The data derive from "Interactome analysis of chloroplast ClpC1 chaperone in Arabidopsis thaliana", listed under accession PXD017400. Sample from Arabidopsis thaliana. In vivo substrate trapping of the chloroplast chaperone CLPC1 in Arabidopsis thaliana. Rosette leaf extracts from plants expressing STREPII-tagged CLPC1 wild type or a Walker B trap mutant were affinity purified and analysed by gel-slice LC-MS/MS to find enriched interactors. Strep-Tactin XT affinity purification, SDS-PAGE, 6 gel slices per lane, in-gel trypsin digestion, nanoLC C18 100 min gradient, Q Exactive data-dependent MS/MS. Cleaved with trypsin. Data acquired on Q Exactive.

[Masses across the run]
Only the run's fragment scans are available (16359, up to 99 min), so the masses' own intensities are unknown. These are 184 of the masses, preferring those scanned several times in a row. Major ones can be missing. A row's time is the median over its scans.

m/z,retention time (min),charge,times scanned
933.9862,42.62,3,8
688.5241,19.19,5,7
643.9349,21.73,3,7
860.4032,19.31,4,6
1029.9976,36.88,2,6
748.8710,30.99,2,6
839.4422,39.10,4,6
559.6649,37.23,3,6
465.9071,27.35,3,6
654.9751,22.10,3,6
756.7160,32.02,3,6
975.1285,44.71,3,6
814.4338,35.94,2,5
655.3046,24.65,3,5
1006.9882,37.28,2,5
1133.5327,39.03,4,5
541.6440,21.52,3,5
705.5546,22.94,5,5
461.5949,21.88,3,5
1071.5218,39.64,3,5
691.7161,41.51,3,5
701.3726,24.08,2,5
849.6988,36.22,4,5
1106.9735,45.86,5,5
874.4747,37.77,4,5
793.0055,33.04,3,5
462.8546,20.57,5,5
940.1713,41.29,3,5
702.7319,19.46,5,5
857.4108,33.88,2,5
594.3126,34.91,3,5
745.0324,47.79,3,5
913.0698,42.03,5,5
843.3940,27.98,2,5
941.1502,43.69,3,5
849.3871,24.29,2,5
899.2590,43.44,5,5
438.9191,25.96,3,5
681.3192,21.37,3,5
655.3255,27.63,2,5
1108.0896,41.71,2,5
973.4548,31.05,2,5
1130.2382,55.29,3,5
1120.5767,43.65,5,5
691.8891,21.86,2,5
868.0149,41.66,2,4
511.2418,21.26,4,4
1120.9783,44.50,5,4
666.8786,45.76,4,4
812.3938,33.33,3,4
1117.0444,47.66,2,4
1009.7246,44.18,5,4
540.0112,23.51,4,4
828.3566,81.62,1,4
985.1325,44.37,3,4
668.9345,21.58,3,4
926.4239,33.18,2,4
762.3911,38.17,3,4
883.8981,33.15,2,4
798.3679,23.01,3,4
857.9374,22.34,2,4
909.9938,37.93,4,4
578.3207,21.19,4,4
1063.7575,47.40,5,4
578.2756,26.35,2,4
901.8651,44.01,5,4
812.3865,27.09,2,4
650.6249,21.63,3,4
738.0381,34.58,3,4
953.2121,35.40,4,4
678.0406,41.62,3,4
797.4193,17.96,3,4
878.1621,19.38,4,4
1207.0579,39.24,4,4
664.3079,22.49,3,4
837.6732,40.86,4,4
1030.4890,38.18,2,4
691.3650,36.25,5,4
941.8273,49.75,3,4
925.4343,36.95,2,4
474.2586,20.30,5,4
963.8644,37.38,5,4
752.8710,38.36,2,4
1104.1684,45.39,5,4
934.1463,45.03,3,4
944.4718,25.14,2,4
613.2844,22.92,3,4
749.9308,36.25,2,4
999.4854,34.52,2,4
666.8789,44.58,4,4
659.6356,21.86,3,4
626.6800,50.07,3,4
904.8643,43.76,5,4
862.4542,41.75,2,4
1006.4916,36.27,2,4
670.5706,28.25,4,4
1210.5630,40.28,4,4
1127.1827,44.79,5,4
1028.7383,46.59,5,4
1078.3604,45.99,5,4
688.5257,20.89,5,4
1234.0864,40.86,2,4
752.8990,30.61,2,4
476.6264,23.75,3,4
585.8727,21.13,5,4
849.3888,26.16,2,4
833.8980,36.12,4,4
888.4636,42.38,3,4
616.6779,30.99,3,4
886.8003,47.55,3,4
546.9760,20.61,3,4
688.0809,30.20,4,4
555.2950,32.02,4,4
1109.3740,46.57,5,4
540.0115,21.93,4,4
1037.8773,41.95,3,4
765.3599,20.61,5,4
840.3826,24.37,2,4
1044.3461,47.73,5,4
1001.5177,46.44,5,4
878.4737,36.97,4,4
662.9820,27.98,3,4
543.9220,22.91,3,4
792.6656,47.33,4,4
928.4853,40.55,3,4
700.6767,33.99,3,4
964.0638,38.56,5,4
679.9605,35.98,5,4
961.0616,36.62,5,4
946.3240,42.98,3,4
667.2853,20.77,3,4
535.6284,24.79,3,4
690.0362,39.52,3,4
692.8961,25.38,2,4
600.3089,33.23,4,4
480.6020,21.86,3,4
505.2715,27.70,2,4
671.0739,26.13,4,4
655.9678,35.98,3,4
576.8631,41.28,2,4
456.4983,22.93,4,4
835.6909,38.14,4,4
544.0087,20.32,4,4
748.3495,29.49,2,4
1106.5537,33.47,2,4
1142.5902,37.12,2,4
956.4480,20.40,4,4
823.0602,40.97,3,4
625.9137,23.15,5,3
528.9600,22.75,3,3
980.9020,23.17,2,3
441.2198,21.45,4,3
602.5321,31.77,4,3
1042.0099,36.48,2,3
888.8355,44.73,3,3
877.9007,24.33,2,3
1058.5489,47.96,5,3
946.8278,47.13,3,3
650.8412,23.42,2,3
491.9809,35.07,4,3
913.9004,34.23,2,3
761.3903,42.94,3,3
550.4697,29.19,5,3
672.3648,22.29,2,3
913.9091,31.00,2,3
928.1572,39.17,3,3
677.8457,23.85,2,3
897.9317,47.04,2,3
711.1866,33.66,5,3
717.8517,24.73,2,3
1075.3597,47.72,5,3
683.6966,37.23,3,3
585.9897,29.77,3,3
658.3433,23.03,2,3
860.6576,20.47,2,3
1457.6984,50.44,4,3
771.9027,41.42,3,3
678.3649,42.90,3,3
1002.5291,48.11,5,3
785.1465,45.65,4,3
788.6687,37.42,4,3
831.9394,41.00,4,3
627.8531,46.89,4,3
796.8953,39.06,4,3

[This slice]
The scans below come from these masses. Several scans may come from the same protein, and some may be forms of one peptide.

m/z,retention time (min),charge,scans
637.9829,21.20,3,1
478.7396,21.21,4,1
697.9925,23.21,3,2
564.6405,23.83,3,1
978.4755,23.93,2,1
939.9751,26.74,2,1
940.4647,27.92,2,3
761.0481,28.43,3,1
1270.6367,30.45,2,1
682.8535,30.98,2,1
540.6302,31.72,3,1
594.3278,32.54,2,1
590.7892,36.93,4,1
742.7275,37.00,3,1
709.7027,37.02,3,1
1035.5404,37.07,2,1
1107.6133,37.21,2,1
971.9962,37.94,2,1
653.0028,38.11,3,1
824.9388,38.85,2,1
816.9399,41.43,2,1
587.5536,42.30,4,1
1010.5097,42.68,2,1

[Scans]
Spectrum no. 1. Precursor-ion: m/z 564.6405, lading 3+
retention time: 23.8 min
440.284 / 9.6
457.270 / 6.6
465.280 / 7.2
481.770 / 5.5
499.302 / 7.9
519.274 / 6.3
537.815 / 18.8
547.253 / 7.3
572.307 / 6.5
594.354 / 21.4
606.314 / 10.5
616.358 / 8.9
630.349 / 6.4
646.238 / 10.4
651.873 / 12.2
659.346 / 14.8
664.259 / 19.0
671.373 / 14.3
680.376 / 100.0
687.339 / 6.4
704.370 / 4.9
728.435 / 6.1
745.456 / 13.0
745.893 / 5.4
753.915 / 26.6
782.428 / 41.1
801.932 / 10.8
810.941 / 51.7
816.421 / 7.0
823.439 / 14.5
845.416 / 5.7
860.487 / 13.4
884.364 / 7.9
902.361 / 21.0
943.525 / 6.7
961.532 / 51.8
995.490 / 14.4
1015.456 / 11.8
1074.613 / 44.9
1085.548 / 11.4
Explained peaks: 680.376: y12 2+, 961.532: y8, 810.941: y15 2+, 1074.613: y9, 782.428: y14 2+, 753.915: y13 2+, 594.354: y10 2+, 537.815: y9 2+, 671.373: y12-H2O 2+, 860.487: y7, 745.456: y6, 651.873: y11 2+, 801.932: y15-H2O 2+, 943.525: y8-H2O, 728.435: y6-NH3
Likeliest peptide: AGGFGDILTDQKVDKK [0.99]

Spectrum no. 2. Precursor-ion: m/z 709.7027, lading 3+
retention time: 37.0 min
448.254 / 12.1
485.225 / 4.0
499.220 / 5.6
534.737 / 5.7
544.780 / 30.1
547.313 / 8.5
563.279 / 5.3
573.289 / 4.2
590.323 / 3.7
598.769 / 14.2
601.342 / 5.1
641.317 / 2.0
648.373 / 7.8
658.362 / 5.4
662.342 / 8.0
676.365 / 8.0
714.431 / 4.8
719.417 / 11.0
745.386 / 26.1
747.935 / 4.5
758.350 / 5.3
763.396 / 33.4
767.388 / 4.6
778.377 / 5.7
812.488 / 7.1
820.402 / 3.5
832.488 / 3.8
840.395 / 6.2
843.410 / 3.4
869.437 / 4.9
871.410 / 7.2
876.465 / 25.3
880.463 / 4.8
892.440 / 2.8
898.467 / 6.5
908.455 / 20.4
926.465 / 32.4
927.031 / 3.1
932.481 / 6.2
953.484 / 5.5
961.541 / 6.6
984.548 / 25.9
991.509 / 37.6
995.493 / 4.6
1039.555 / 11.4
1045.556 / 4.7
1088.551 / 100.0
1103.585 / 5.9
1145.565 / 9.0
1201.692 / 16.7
Explained peaks: 1088.551: y10, 991.509: y9, 763.396: b6, 926.465: b7, 544.780: y10 2+, 745.386: b6-H2O, 876.465: y8, 908.455: b7-H2O, 1039.555: b8, 547.313: y5, 676.365: b5, 662.342: y6, 648.373: a5, 898.467: a7, 658.362: b5-H2O, 563.279: b4
Likeliest peptide: (+57.02)-KFETLSYLPDLTDSELAK [0.40]; alternatively K(+57.02)FETLSYLPDLTDSELAK [0.25]; alternatively KFE(+57.02)TLSYLPDLTDSELAK [0.10]

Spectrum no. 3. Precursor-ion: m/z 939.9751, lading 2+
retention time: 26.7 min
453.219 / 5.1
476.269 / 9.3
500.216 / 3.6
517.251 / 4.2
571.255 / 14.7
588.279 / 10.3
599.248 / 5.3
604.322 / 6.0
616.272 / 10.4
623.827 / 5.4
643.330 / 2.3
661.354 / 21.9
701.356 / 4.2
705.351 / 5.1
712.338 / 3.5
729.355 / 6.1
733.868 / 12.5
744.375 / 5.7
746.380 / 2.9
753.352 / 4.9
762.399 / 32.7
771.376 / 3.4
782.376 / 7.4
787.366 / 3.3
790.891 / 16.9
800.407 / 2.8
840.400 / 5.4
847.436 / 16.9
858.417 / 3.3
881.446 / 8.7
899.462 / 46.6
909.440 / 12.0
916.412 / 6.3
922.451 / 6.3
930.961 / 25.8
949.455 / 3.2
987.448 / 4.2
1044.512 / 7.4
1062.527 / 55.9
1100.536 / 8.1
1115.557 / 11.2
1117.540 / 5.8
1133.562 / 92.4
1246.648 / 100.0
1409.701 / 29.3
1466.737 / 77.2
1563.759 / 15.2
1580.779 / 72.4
Explained peaks: 1246.648: y11, 1133.562: y10, 1466.737: y13, 1580.779: y14, 1062.527: y9, 899.462: y8, 762.399: y7, 1409.701: y12, 930.961: precursor-H2O 2+, 661.354: y6, 790.891: y14 2+, 847.436: y15 2+, 1563.759: y14-NH3, 733.868: y13 2+, 1115.557: y10-H2O, 616.272: b6-NH3, 476.269: y4, 881.446: y8-H2O, 1100.536: b10-NH3, 782.376: y14-NH3 2+, 1044.512: y9-H2O, 729.355: b7-NH3, 604.322: y5, 1117.540: b10, 623.827: y11 2+, 705.351: y12 2+, 858.417: b16-NH3 2+, 746.380: b7, 800.407: b8-NH3, 643.330: y6-H2O
Likeliest peptide: ANLNGYLAYHTGQSLEK [0.99]

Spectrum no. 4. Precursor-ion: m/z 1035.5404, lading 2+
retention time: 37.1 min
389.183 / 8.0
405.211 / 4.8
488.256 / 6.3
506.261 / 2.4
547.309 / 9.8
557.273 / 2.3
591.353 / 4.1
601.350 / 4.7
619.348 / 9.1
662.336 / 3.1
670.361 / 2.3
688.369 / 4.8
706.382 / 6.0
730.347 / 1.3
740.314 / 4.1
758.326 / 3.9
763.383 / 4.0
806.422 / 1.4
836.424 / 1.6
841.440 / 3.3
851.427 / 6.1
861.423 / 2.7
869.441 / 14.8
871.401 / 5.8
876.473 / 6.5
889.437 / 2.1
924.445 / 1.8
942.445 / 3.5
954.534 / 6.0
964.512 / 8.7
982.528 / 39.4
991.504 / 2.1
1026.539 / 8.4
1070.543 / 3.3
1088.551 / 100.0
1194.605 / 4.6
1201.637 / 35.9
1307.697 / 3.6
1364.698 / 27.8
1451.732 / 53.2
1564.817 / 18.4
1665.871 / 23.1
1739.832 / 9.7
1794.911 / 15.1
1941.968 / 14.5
Explained peaks: 1088.551: y10, 1451.732: y13, 982.528: b8, 1201.637: y11, 1364.698: y12, 1665.871: y15, 1564.817: y14, 1794.911: y16, 869.441: b7, 1941.968: y17, 547.309: y5, 1739.832: b15, 619.348: b5, 964.512: b8-H2O, 1026.539: precursor-H2O 2+, 876.473: y8, 488.256: b4-H2O, 851.427: b7-H2O, 954.534: a8, 706.382: b6, 405.211: b3, 688.369: b6-H2O, 1194.605: b10, 591.353: a5, 763.383: y7, 1307.697: b11, 1070.543: y10-H2O, 662.336: y6, 861.423: b15-H2O 2+, 506.261: b4, 889.437: y16-NH3 2+, 991.504: y9
Likeliest peptide: KFETLSYLPDLTDSELAK [0.99]

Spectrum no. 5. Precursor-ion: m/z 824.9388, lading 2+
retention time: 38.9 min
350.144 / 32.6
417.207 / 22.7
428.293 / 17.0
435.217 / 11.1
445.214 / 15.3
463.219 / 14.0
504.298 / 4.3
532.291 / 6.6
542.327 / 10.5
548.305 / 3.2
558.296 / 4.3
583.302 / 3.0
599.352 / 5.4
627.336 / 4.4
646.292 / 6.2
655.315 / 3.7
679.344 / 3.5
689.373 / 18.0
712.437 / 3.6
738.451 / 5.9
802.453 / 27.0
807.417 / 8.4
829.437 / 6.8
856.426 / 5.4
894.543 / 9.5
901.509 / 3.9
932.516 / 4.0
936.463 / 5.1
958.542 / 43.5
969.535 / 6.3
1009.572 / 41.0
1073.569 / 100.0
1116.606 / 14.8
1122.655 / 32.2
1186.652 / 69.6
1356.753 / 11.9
Explained peaks: 1073.569: y10, 1186.652: y11, 958.542: y9, 1009.572: y10-CH4SO, 1122.655: y11-CH4SO, 802.453: y7, 689.373: y6, 428.293: y4, 445.214: b4-H2O, 463.219: b4, 1356.753: y13, 542.327: y5, 894.543: y9-CH4SO, 738.451: y7-CH4SO, 558.296: b5-H2O, 901.509: y8
Likeliest peptide: EYGLIDGVIM(+15.99)NPLKA [0.99]

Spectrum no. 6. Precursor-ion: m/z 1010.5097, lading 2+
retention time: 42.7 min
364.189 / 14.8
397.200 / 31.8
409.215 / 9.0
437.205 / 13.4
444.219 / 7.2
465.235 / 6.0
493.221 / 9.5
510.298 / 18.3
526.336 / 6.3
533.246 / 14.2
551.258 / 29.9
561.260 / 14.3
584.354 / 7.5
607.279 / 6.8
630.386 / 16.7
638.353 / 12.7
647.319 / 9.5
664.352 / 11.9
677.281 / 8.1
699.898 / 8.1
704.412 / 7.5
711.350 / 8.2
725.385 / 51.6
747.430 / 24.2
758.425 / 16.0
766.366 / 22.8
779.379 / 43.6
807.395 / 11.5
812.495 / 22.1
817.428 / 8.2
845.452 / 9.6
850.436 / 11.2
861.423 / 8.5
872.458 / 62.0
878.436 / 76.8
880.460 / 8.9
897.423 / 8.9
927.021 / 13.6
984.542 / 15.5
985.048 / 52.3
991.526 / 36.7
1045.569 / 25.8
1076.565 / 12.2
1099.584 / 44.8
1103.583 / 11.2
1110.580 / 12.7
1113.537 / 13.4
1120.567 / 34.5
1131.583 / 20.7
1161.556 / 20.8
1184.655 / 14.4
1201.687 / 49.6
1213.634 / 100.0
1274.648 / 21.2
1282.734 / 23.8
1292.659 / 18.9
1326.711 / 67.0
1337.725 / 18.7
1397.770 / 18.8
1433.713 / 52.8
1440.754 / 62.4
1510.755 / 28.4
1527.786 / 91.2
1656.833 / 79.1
Explained peaks: 1213.634: y10, 1527.786: y13, 1656.833: y14, 1326.711: y11, 1440.754: y12, 872.458: y7, 725.385: y6, 1099.584: y9, 1510.755: y13-NH3, 510.298: y4, 364.189: b3, 638.353: y5, 807.395: b7, 677.281: b6-NH3
Likeliest peptide: SLYESNLNNLFSQLSYK [0.99]

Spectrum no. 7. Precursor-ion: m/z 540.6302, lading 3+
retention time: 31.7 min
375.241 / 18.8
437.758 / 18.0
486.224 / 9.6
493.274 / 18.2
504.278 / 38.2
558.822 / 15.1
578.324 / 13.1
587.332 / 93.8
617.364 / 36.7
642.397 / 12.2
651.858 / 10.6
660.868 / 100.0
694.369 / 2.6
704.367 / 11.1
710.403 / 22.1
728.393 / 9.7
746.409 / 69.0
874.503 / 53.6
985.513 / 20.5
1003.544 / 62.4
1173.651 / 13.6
Explained peaks: 660.868: y11 2+, 587.332: y10 2+, 746.409: y6, 1003.544: y8, 874.503: y7, 504.278: y4, 617.364: y5, 710.403: y12 2+, 985.513: b9-H2O, 375.241: y3, 493.274: y8-H2O 2+, 437.758: y7 2+, 558.822: y9 2+, 1173.651: y10, 578.324: y10-H2O 2+, 651.858: y11-H2O 2+, 728.393: y6-H2O
Likeliest peptide: EAVFGIEKEIEISR [0.99]

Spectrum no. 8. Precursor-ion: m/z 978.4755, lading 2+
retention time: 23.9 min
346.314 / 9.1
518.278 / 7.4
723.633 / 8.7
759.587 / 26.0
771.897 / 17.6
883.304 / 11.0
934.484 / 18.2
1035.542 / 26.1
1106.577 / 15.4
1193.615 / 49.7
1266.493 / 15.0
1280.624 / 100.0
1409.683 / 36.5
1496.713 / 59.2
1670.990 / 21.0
Explained peaks: 1280.624: y12, 1496.713: y14, 1193.615: y11, 1409.683: y13, 1035.542: y9, 934.484: y8, 1106.577: y10, 518.278: y9 2+
Likeliest peptide: IASSTSESSATSETVETLR [0.90]

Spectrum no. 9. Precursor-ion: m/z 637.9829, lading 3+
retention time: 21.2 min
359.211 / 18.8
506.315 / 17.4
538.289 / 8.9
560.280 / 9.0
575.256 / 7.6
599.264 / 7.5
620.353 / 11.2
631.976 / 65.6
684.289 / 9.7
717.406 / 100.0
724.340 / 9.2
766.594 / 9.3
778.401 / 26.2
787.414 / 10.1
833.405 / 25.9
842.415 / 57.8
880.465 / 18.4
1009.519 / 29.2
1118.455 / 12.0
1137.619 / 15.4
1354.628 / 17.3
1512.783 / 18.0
Explained peaks: 717.406: y6, 631.976: precursor-H2O 3+, 842.415: y13 2+, 1009.519: y8, 833.405: y13-H2O 2+, 359.211: y6 2+, 880.465: y7, 506.315: y4, 1137.619: y9, 620.353: y5
Likeliest peptide: EVEEC(+57.02)KKEYPNAFIR [0.99]

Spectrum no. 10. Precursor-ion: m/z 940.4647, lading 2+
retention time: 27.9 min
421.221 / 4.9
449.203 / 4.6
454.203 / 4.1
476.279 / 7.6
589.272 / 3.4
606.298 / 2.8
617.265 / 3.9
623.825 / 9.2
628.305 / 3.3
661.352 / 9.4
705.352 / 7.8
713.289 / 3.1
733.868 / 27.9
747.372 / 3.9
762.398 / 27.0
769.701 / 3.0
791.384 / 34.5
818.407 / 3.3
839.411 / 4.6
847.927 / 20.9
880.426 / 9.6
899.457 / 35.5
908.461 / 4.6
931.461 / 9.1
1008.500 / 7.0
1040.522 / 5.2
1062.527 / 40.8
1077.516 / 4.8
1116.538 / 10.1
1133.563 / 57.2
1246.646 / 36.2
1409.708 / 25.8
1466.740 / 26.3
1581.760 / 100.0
Compared with scan 3, the neutral mass is about 0.98 Da heavier. Shared peaks include that scan's y9, y10, y11, y11 2+, y12, y12 2+, y13 and y13 2+. Moved by the same mass, divided by the ion's charge: scan 3's b7 to 747.372, y14 to 1581.760, y14 2+ to 791.384, y15 2+ to 847.927.
Explained peaks: 1581.760: y14, 1133.563: y10, 1062.527: y9, 1246.646: y11, 899.457: y8, 791.384: y14 2+, 733.868: y13 2+, 762.398: y7, 1466.740: y13, 1409.708: y12, 847.927: y15 2+, 1116.538: y10-NH3, 661.352: y6, 623.825: y11 2+, 931.461: precursor-H2O 2+, 705.352: y12 2+, 476.279: y4, 449.203: internal LN(+0.98)GY, 839.411: y15-NH3 2+, 617.265: b6-NH3, 747.372: b7, 818.407: b8
Likeliest peptide: ANLN(+0.98)GYLAYHTGQSLEK [0.99]

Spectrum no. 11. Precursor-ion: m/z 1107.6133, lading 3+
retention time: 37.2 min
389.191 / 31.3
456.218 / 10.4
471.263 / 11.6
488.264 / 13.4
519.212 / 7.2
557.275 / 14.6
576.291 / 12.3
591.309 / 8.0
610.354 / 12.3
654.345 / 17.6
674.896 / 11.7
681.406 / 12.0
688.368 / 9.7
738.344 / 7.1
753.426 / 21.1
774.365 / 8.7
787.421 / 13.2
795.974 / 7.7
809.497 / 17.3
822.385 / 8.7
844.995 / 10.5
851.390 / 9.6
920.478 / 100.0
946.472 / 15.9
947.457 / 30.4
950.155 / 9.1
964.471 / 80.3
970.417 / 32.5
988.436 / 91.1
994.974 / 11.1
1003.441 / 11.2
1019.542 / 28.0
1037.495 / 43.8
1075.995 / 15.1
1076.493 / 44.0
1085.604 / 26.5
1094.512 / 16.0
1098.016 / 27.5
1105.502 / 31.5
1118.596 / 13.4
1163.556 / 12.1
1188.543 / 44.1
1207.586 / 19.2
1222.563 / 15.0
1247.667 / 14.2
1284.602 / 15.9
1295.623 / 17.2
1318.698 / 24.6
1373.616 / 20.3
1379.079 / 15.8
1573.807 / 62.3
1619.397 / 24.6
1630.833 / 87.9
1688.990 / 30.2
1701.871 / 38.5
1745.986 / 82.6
Explained peaks: 920.478: y8, 1630.833: y16, 1745.986: b18, 1573.807: y15, 1701.871: y17, 1688.990: b17, 1019.542: y9, 1318.698: y12, 809.497: b7, 1247.667: y11, 1118.596: y10, 787.421: y15 2+, 681.406: b6, 674.896: b13 2+, 844.995: b17 2+
Likeliest peptide: LFIVHAKPNAVSAVGLAGPGTAEVVPYVDADLK picked at isotope +2 [0.90]

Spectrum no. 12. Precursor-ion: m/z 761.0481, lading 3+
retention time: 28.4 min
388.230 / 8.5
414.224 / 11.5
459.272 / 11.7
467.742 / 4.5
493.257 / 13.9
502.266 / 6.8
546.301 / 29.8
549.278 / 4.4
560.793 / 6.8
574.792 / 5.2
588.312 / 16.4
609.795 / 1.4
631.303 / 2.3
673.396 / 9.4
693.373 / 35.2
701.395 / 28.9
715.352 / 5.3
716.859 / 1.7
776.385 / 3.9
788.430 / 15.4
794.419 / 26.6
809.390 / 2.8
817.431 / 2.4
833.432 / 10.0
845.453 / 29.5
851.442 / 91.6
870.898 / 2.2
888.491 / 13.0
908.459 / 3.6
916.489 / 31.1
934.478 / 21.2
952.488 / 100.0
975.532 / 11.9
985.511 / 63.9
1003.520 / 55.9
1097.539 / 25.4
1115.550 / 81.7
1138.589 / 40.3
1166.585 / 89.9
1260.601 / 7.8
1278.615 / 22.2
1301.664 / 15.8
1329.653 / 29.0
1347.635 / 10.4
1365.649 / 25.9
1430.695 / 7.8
Explained peaks: 952.488: y9, 851.442: y8, 1166.585: b12, 1115.550: y10, 985.511: b11-H2O, 1003.520: b11, 1138.589: a12, 693.373: y6, 916.489: b10, 546.301: y5, 845.453: b9, 1329.653: b13, 701.395: b7, 794.419: y7, 1365.649: y12, 1097.539: y10-H2O, 1278.615: y11, 934.478: y9-H2O, 588.312: b6, 788.430: b8, 493.257: b11-H2O 2+, 888.491: a10, 975.532: a11, 459.272: y4, 414.224: b9-H2O 2+, 1347.635: y12-H2O, 833.432: y8-H2O, 388.230: y3, 1430.695: b14, 1260.601: y11-H2O, 502.266: b11 2+, 574.792: b12-H2O 2+, 467.742: y9-H2O 2+, 549.278: y10-H2O 2+, 631.303: y11-NH3 2+
Likeliest peptide: RTVSSGISGASYYTGTFSAVNR [0.99]

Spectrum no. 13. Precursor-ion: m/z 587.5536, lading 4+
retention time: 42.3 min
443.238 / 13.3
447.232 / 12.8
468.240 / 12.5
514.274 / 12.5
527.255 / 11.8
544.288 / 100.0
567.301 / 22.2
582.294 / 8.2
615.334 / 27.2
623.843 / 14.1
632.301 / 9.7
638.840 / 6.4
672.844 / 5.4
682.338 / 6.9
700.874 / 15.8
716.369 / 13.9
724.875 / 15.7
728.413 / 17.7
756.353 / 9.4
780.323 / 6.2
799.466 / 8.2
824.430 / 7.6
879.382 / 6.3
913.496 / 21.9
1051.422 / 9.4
Explained peaks: 544.288: y5, 615.334: y6, 728.413: y7, 447.232: y4, 527.255: y5-NH3, 1051.422: b10, 879.382: b8, 780.323: b7
Likeliest peptide: TNLNPSEVGDIVVGTVLAPGSQR and an aluminium ion in place of three protons (+23.958 Da), position not fixed by the fragments [0.40]

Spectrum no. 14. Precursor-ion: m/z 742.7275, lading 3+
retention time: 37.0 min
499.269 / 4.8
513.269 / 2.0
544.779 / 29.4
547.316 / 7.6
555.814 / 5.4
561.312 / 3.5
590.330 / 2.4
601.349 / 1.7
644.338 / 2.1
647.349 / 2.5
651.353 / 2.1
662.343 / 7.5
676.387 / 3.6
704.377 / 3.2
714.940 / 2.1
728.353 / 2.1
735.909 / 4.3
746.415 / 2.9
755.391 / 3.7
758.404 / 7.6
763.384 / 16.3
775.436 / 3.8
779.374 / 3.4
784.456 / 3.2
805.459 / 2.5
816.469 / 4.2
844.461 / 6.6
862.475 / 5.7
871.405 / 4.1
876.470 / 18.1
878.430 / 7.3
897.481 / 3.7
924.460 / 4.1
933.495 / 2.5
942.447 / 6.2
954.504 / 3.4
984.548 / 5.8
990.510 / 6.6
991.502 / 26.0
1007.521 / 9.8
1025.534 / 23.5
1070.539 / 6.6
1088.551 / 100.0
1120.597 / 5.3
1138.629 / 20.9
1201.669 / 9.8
Against scan 4, the neutral mass is about 156.09 Da heavier. The peaks in common include scan 4's y5, y7, y8, y9 and y10. Shifted by that mass: that scan's b3 to 561.312 (b4 here), b4 to 662.343 (b5 here), b5 to 775.436 (b6 here), b6 to 862.475 (b7 here), b7 to 1025.534 (b8 here).
Explained peaks: 1088.551: y10, 544.779: y10 2+, 991.502: y9, 1025.534: b8, 1138.629: b9, 876.470: y8, 763.384: y7, 1007.521: b8-H2O, 547.316: y5, 758.404: b6-NH3, 662.343: b5, 1070.539: y10-H2O, 844.461: b7-H2O, 862.475: b7, 1120.597: b9-H2O, 775.436: b6, 561.312: b4, 644.338: b5-H2O, 513.269: b8 2+
Likeliest peptide: KK(+27.99)FETLSYLPDLTDSELAK [0.55]; alternatively (+27.99)-KKFETLSYLPDLTDSELAK [0.20]; alternatively K(+27.99)KFETLSYLPDLTDSELAK [0.10]

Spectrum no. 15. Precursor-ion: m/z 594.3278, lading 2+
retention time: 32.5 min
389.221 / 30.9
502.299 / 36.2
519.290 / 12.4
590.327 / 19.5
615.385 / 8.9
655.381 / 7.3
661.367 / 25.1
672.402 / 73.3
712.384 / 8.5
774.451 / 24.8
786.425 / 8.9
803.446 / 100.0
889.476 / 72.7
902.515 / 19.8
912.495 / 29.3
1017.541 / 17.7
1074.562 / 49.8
Explained peaks: 803.446: y7, 672.402: y6, 1074.562: y10, 502.299: y4, 902.515: y8, 1017.541: y9, 786.425: y7-NH3, 615.385: y5, 655.381: y6-NH3
Likeliest peptide: LGDVMGILNQK [0.99]

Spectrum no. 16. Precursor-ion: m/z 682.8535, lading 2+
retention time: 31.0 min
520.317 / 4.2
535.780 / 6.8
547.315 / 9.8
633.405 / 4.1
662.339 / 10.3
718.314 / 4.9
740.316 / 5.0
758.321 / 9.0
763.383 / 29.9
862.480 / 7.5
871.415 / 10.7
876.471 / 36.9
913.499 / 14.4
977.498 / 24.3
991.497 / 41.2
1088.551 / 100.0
Relative to scan 4, this peptide measures about 705.37 Da lighter. The peaks in common include that scan's y5, y6, y7, y8, y9 and y10.
Explained peaks: 1088.551: y10, 991.497: y9, 876.471: y8, 763.383: y7, 662.339: y6, 547.315: y5, 535.780: y10-H2O 2+
Likeliest peptide: YLPDLTDSELAK [0.99]

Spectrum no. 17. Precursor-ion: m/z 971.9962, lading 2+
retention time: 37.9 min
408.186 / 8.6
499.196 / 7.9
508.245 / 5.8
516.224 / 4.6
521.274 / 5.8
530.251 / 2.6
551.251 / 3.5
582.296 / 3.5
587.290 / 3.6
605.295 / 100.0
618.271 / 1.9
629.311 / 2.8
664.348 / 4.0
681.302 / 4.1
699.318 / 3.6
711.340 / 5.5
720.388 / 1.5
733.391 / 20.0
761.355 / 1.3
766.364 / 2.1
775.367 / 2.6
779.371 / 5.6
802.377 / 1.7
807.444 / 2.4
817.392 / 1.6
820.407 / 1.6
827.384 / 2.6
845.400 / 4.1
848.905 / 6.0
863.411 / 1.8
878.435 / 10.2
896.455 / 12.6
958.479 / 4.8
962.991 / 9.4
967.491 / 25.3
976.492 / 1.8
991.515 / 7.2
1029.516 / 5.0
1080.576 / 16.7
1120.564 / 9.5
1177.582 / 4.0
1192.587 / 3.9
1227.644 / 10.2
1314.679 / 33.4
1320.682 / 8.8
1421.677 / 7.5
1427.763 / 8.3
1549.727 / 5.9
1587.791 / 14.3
Explained peaks: 605.295: y6, 1314.679: y12, 967.491: y9, 733.391: y7, 1080.576: y10, 1587.791: y14, 896.455: y8, 1227.644: y11, 962.991: precursor-H2O 2+, 1320.682: b11-H2O, 1427.763: y13, 499.196: b4-NH3, 508.245: y5, 1029.516: b9-H2O, 958.479: b8-H2O, 516.224: b4, 845.400: b7-H2O, 1192.587: b10-H2O, 699.318: b6-NH3, 587.290: y6-H2O, 629.311: b5, 863.411: b7, 976.492: b8
Likeliest peptide: QVQC(+57.02)ISFIAYKPPSFTG [0.99]

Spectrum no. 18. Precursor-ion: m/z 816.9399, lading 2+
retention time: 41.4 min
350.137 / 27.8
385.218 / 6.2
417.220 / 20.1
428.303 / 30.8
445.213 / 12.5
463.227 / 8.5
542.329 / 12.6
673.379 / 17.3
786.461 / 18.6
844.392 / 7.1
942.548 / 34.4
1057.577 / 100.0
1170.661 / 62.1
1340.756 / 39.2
Against scan 5, the neutral mass is about 16.00 Da lighter. Shared peaks include scan 5's b4 and y5. Shifted by that mass: scan 5's y6 to 673.379, y7 to 786.461, y9 to 942.548, y10 to 1057.577, y11 to 1170.661.
Explained peaks: 1057.577: y10, 1170.661: y11, 1340.756: y13, 942.548: y9, 350.137: b3, 786.461: y7, 673.379: y6, 542.329: y5, 445.213: b4-H2O, 463.227: b4, 385.218: y7-NH3 2+
Likeliest peptide: EYGLIDGVIMNPLKA [0.99]

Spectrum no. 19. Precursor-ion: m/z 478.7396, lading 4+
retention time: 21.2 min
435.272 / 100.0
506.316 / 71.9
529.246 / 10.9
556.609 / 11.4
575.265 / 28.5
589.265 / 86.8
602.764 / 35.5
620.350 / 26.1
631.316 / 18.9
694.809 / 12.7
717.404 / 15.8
The same neutral mass as scan 9, in a different charge state and at about the same time. Recurring here: that scan's y4, y5 and y6.
Explained peaks: 435.272: y3, 589.265: b9-H2O 2+, 506.316: y4, 620.350: y5, 717.404: y6, 694.809: b11-H2O 2+
Likeliest peptide: EVEEC(+57.02)KKEYPNAFIR [0.90]

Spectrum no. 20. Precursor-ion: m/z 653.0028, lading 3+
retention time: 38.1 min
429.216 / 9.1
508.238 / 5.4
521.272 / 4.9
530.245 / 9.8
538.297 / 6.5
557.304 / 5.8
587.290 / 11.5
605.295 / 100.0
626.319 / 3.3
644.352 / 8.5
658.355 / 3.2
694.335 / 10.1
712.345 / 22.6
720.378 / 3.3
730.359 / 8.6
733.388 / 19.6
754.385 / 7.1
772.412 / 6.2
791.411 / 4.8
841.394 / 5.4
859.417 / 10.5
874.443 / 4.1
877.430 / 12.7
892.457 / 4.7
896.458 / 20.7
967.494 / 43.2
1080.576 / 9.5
Compared with scan 17, the neutral mass is about 14.01 Da heavier. Shared peaks include that scan's y5, y6, y7, y8, y9 and y10. Moved by the same mass: that scan's b4 to 530.245, b7 to 877.430.
Explained peaks: 605.295: y6, 967.494: y9, 712.345: b6-H2O, 896.458: y8, 733.388: y7, 877.430: b7, 587.290: y6-H2O, 859.417: b7-H2O, 530.245: b4, 1080.576: y10, 429.216: internal PPSF, 730.359: b6, 508.238: y5
Likeliest peptide: QVQC(+71.04)ISFIAYKPPSFTG [0.70]

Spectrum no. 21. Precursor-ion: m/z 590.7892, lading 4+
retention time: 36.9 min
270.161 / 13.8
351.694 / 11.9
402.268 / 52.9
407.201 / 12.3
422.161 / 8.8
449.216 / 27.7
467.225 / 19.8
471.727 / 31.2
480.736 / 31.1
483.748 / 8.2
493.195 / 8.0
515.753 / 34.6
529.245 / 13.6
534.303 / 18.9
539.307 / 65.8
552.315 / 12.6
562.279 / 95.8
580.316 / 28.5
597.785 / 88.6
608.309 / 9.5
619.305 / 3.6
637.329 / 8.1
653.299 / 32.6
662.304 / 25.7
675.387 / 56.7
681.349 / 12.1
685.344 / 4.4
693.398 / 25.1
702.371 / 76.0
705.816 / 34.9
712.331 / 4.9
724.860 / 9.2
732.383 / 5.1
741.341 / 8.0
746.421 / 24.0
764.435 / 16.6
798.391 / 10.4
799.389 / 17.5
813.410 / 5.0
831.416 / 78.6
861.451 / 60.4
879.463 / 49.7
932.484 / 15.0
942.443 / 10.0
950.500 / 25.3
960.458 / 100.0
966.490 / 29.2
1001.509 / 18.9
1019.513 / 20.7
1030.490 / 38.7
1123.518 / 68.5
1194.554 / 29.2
Explained peaks: 960.458: y8, 597.785: y10 2+, 831.416: y7, 702.371: y6, 1123.518: y9, 539.307: y5, 861.451: b8-H2O, 675.387: b6-H2O, 879.463: b8, 705.816: y12 2+, 653.299: y11-H2O 2+, 471.727: y8-H2O 2+, 480.736: y8 2+, 1194.554: y10, 580.316: b5, 449.216: b4-H2O, 662.304: y11 2+, 950.500: b9, 693.398: b6, 746.421: b7-H2O, 1019.513: b10-H2O, 467.225: b4, 764.435: b7, 932.484: b9-H2O, 270.161: y5 2+, 552.315: a5, 407.201: y7-H2O 2+, 351.694: y6 2+, 942.443: y8-H2O, 422.161: internal YEE, 493.195: internal EAYE, 741.341: y13 2+, 813.410: y7-H2O, 685.344: y6-NH3, 619.305: b12 2+
Likeliest peptide: ELSHLLADASEAYEEYHGAVR [0.99]

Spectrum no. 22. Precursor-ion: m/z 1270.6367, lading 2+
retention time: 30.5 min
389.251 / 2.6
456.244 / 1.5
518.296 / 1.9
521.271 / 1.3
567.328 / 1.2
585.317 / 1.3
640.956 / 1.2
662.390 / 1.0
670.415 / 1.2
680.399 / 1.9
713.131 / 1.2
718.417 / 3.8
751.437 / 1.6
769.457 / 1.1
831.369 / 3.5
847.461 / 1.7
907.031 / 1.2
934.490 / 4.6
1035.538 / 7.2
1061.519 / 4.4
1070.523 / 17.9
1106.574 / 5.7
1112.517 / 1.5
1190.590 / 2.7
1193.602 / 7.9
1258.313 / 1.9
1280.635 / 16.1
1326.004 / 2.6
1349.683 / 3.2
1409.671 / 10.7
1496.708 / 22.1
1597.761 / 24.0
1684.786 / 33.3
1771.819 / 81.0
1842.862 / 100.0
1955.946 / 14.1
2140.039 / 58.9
Compared with scan 8, the neutral mass is about 584.32 Da heavier. Recurring here: that scan's y8, y9, y10, y11, y12, y13 and y14.
Explained peaks: 1842.862: y18, 1771.819: y17, 2140.039: y21, 1684.786: y16, 1597.761: y15, 1496.708: y14, 1070.523: y21 2+, 1280.635: y12, 1955.946: y19, 1409.671: y13, 1193.602: y11, 1035.538: y9, 1106.574: y10, 934.490: y8, 1061.519: y21-H2O 2+, 718.417: y6, 389.251: y3, 680.399: b7-H2O, 518.296: y4, 847.461: y7, 751.437: b8-H2O, 456.244: internal PSIAS, 585.317: b6, 769.457: b8
Likeliest peptide: VLTSPSIASSTSESSATSETVETLR [0.99]

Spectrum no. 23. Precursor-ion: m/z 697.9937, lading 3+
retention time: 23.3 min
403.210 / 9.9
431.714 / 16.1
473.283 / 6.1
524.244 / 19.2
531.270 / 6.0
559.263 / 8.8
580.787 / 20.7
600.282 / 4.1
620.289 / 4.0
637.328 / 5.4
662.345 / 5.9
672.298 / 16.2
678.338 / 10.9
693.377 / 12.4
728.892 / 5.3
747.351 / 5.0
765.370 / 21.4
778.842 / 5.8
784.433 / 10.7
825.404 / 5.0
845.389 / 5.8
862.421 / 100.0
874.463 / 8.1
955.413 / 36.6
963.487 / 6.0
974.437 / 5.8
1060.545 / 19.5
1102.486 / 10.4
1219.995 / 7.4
Explained peaks: 862.421: y9, 955.413: b11, 765.370: y8, 672.298: b8, 431.714: y9 2+, 678.338: y7, 1102.486: b12, 403.210: y5, 531.270: y6, 845.389: b17 2+, 747.351: y8-H2O
Likeliest peptide: GGDEKGGAPADFQPSFQGGGGR [0.90]

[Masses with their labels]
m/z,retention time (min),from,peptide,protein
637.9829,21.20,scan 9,EVEEC(+57.02)KKEYPNAFIR,RBCS-1A
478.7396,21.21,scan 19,EVEEC(+57.02)KKEYPNAFIR,RBCS-1A
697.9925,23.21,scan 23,GGDEKGGAPADFQPSFQGGGGR,RPS10A
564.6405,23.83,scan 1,AGGFGDILTDQKVDKK,PGD2
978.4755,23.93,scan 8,IASSTSESSATSETVETLR,TSA1
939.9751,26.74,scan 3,ANLNGYLAYHTGQSLEK,CLPP5
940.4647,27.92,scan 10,ANLN(+0.98)GYLAYHTGQSLEK,CLPP5
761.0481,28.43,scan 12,RTVSSGISGASYYTGTFSAVNR,HCF136
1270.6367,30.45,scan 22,VLTSPSIASSTSESSATSETVETLR,TSA1
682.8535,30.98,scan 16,YLPDLTDSELAK,RBCS-1A
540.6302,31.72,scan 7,EAVFGIEKEIEISR,Uncharacterized protein (A0A5S9Y0X2)
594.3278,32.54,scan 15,LGDVMGILNQK,At4g17560
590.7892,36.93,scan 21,ELSHLLADASEAYEEYHGAVR,TSA1
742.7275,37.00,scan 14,KK(+27.99)FETLSYLPDLTDSELAK (site uncertain),RBCS-1A
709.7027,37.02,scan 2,(+57.02)-KFETLSYLPDLTDSELAK (only a guess),"RBCS-1A, if the peptide is right"
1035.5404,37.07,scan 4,KFETLSYLPDLTDSELAK,RBCS-1A
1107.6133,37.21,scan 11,LFIVHAKPNAVSAVGLAGPGTAEVVPYVDADLK picked at isotope +2,Adenine nucleotide alpha hydrolases-like superfamily protein (O82240)
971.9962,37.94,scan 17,QVQC(+57.02)ISFIAYKPPSFTG,RBCS-1A
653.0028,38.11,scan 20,QVQC(+71.04)ISFIAYKPPSFTG (uncertain),"RBCS-1A, if the peptide is right"
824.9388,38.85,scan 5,EYGLIDGVIM(+15.99)NPLKA,CLPP5
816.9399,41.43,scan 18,EYGLIDGVIMNPLKA,CLPP5
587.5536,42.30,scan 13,"TNLNPSEVGDIVVGTVLAPGSQR plus an aluminium ion in place of three protons (+23.958 Da), site not determined (only a guess)","PED1, if the peptide is right"
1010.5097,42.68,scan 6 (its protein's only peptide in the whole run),SLYESNLNNLFSQLSYK,CRRSP38 (rests on one peptide)

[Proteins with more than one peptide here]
- Scans 3, 5, 10 and 18: 2 peptides of ATP-dependent Clp protease proteolytic subunit 5, chloroplastic (CLPP5, Q9S834). These scans cover residues 243-259 and 277-291 of its 298 residues.
- Scans 4, 9, 14, 16, 17 and 19: 5 peptides of Ribulose bisphosphate carboxylase small subunit 1A, chloroplastic (RBCS-1A, P10795). These scans cover residues 65-83, 141-155 and 164-180 of its 180 residues. Scans 2 and 20 may belong here too.
- Scans 8, 21 and 22: 3 peptides of TSK-associating protein 1 (TSA1, F4ICX9). These scans cover residues 555-579 and 709-729 of its 759 residues.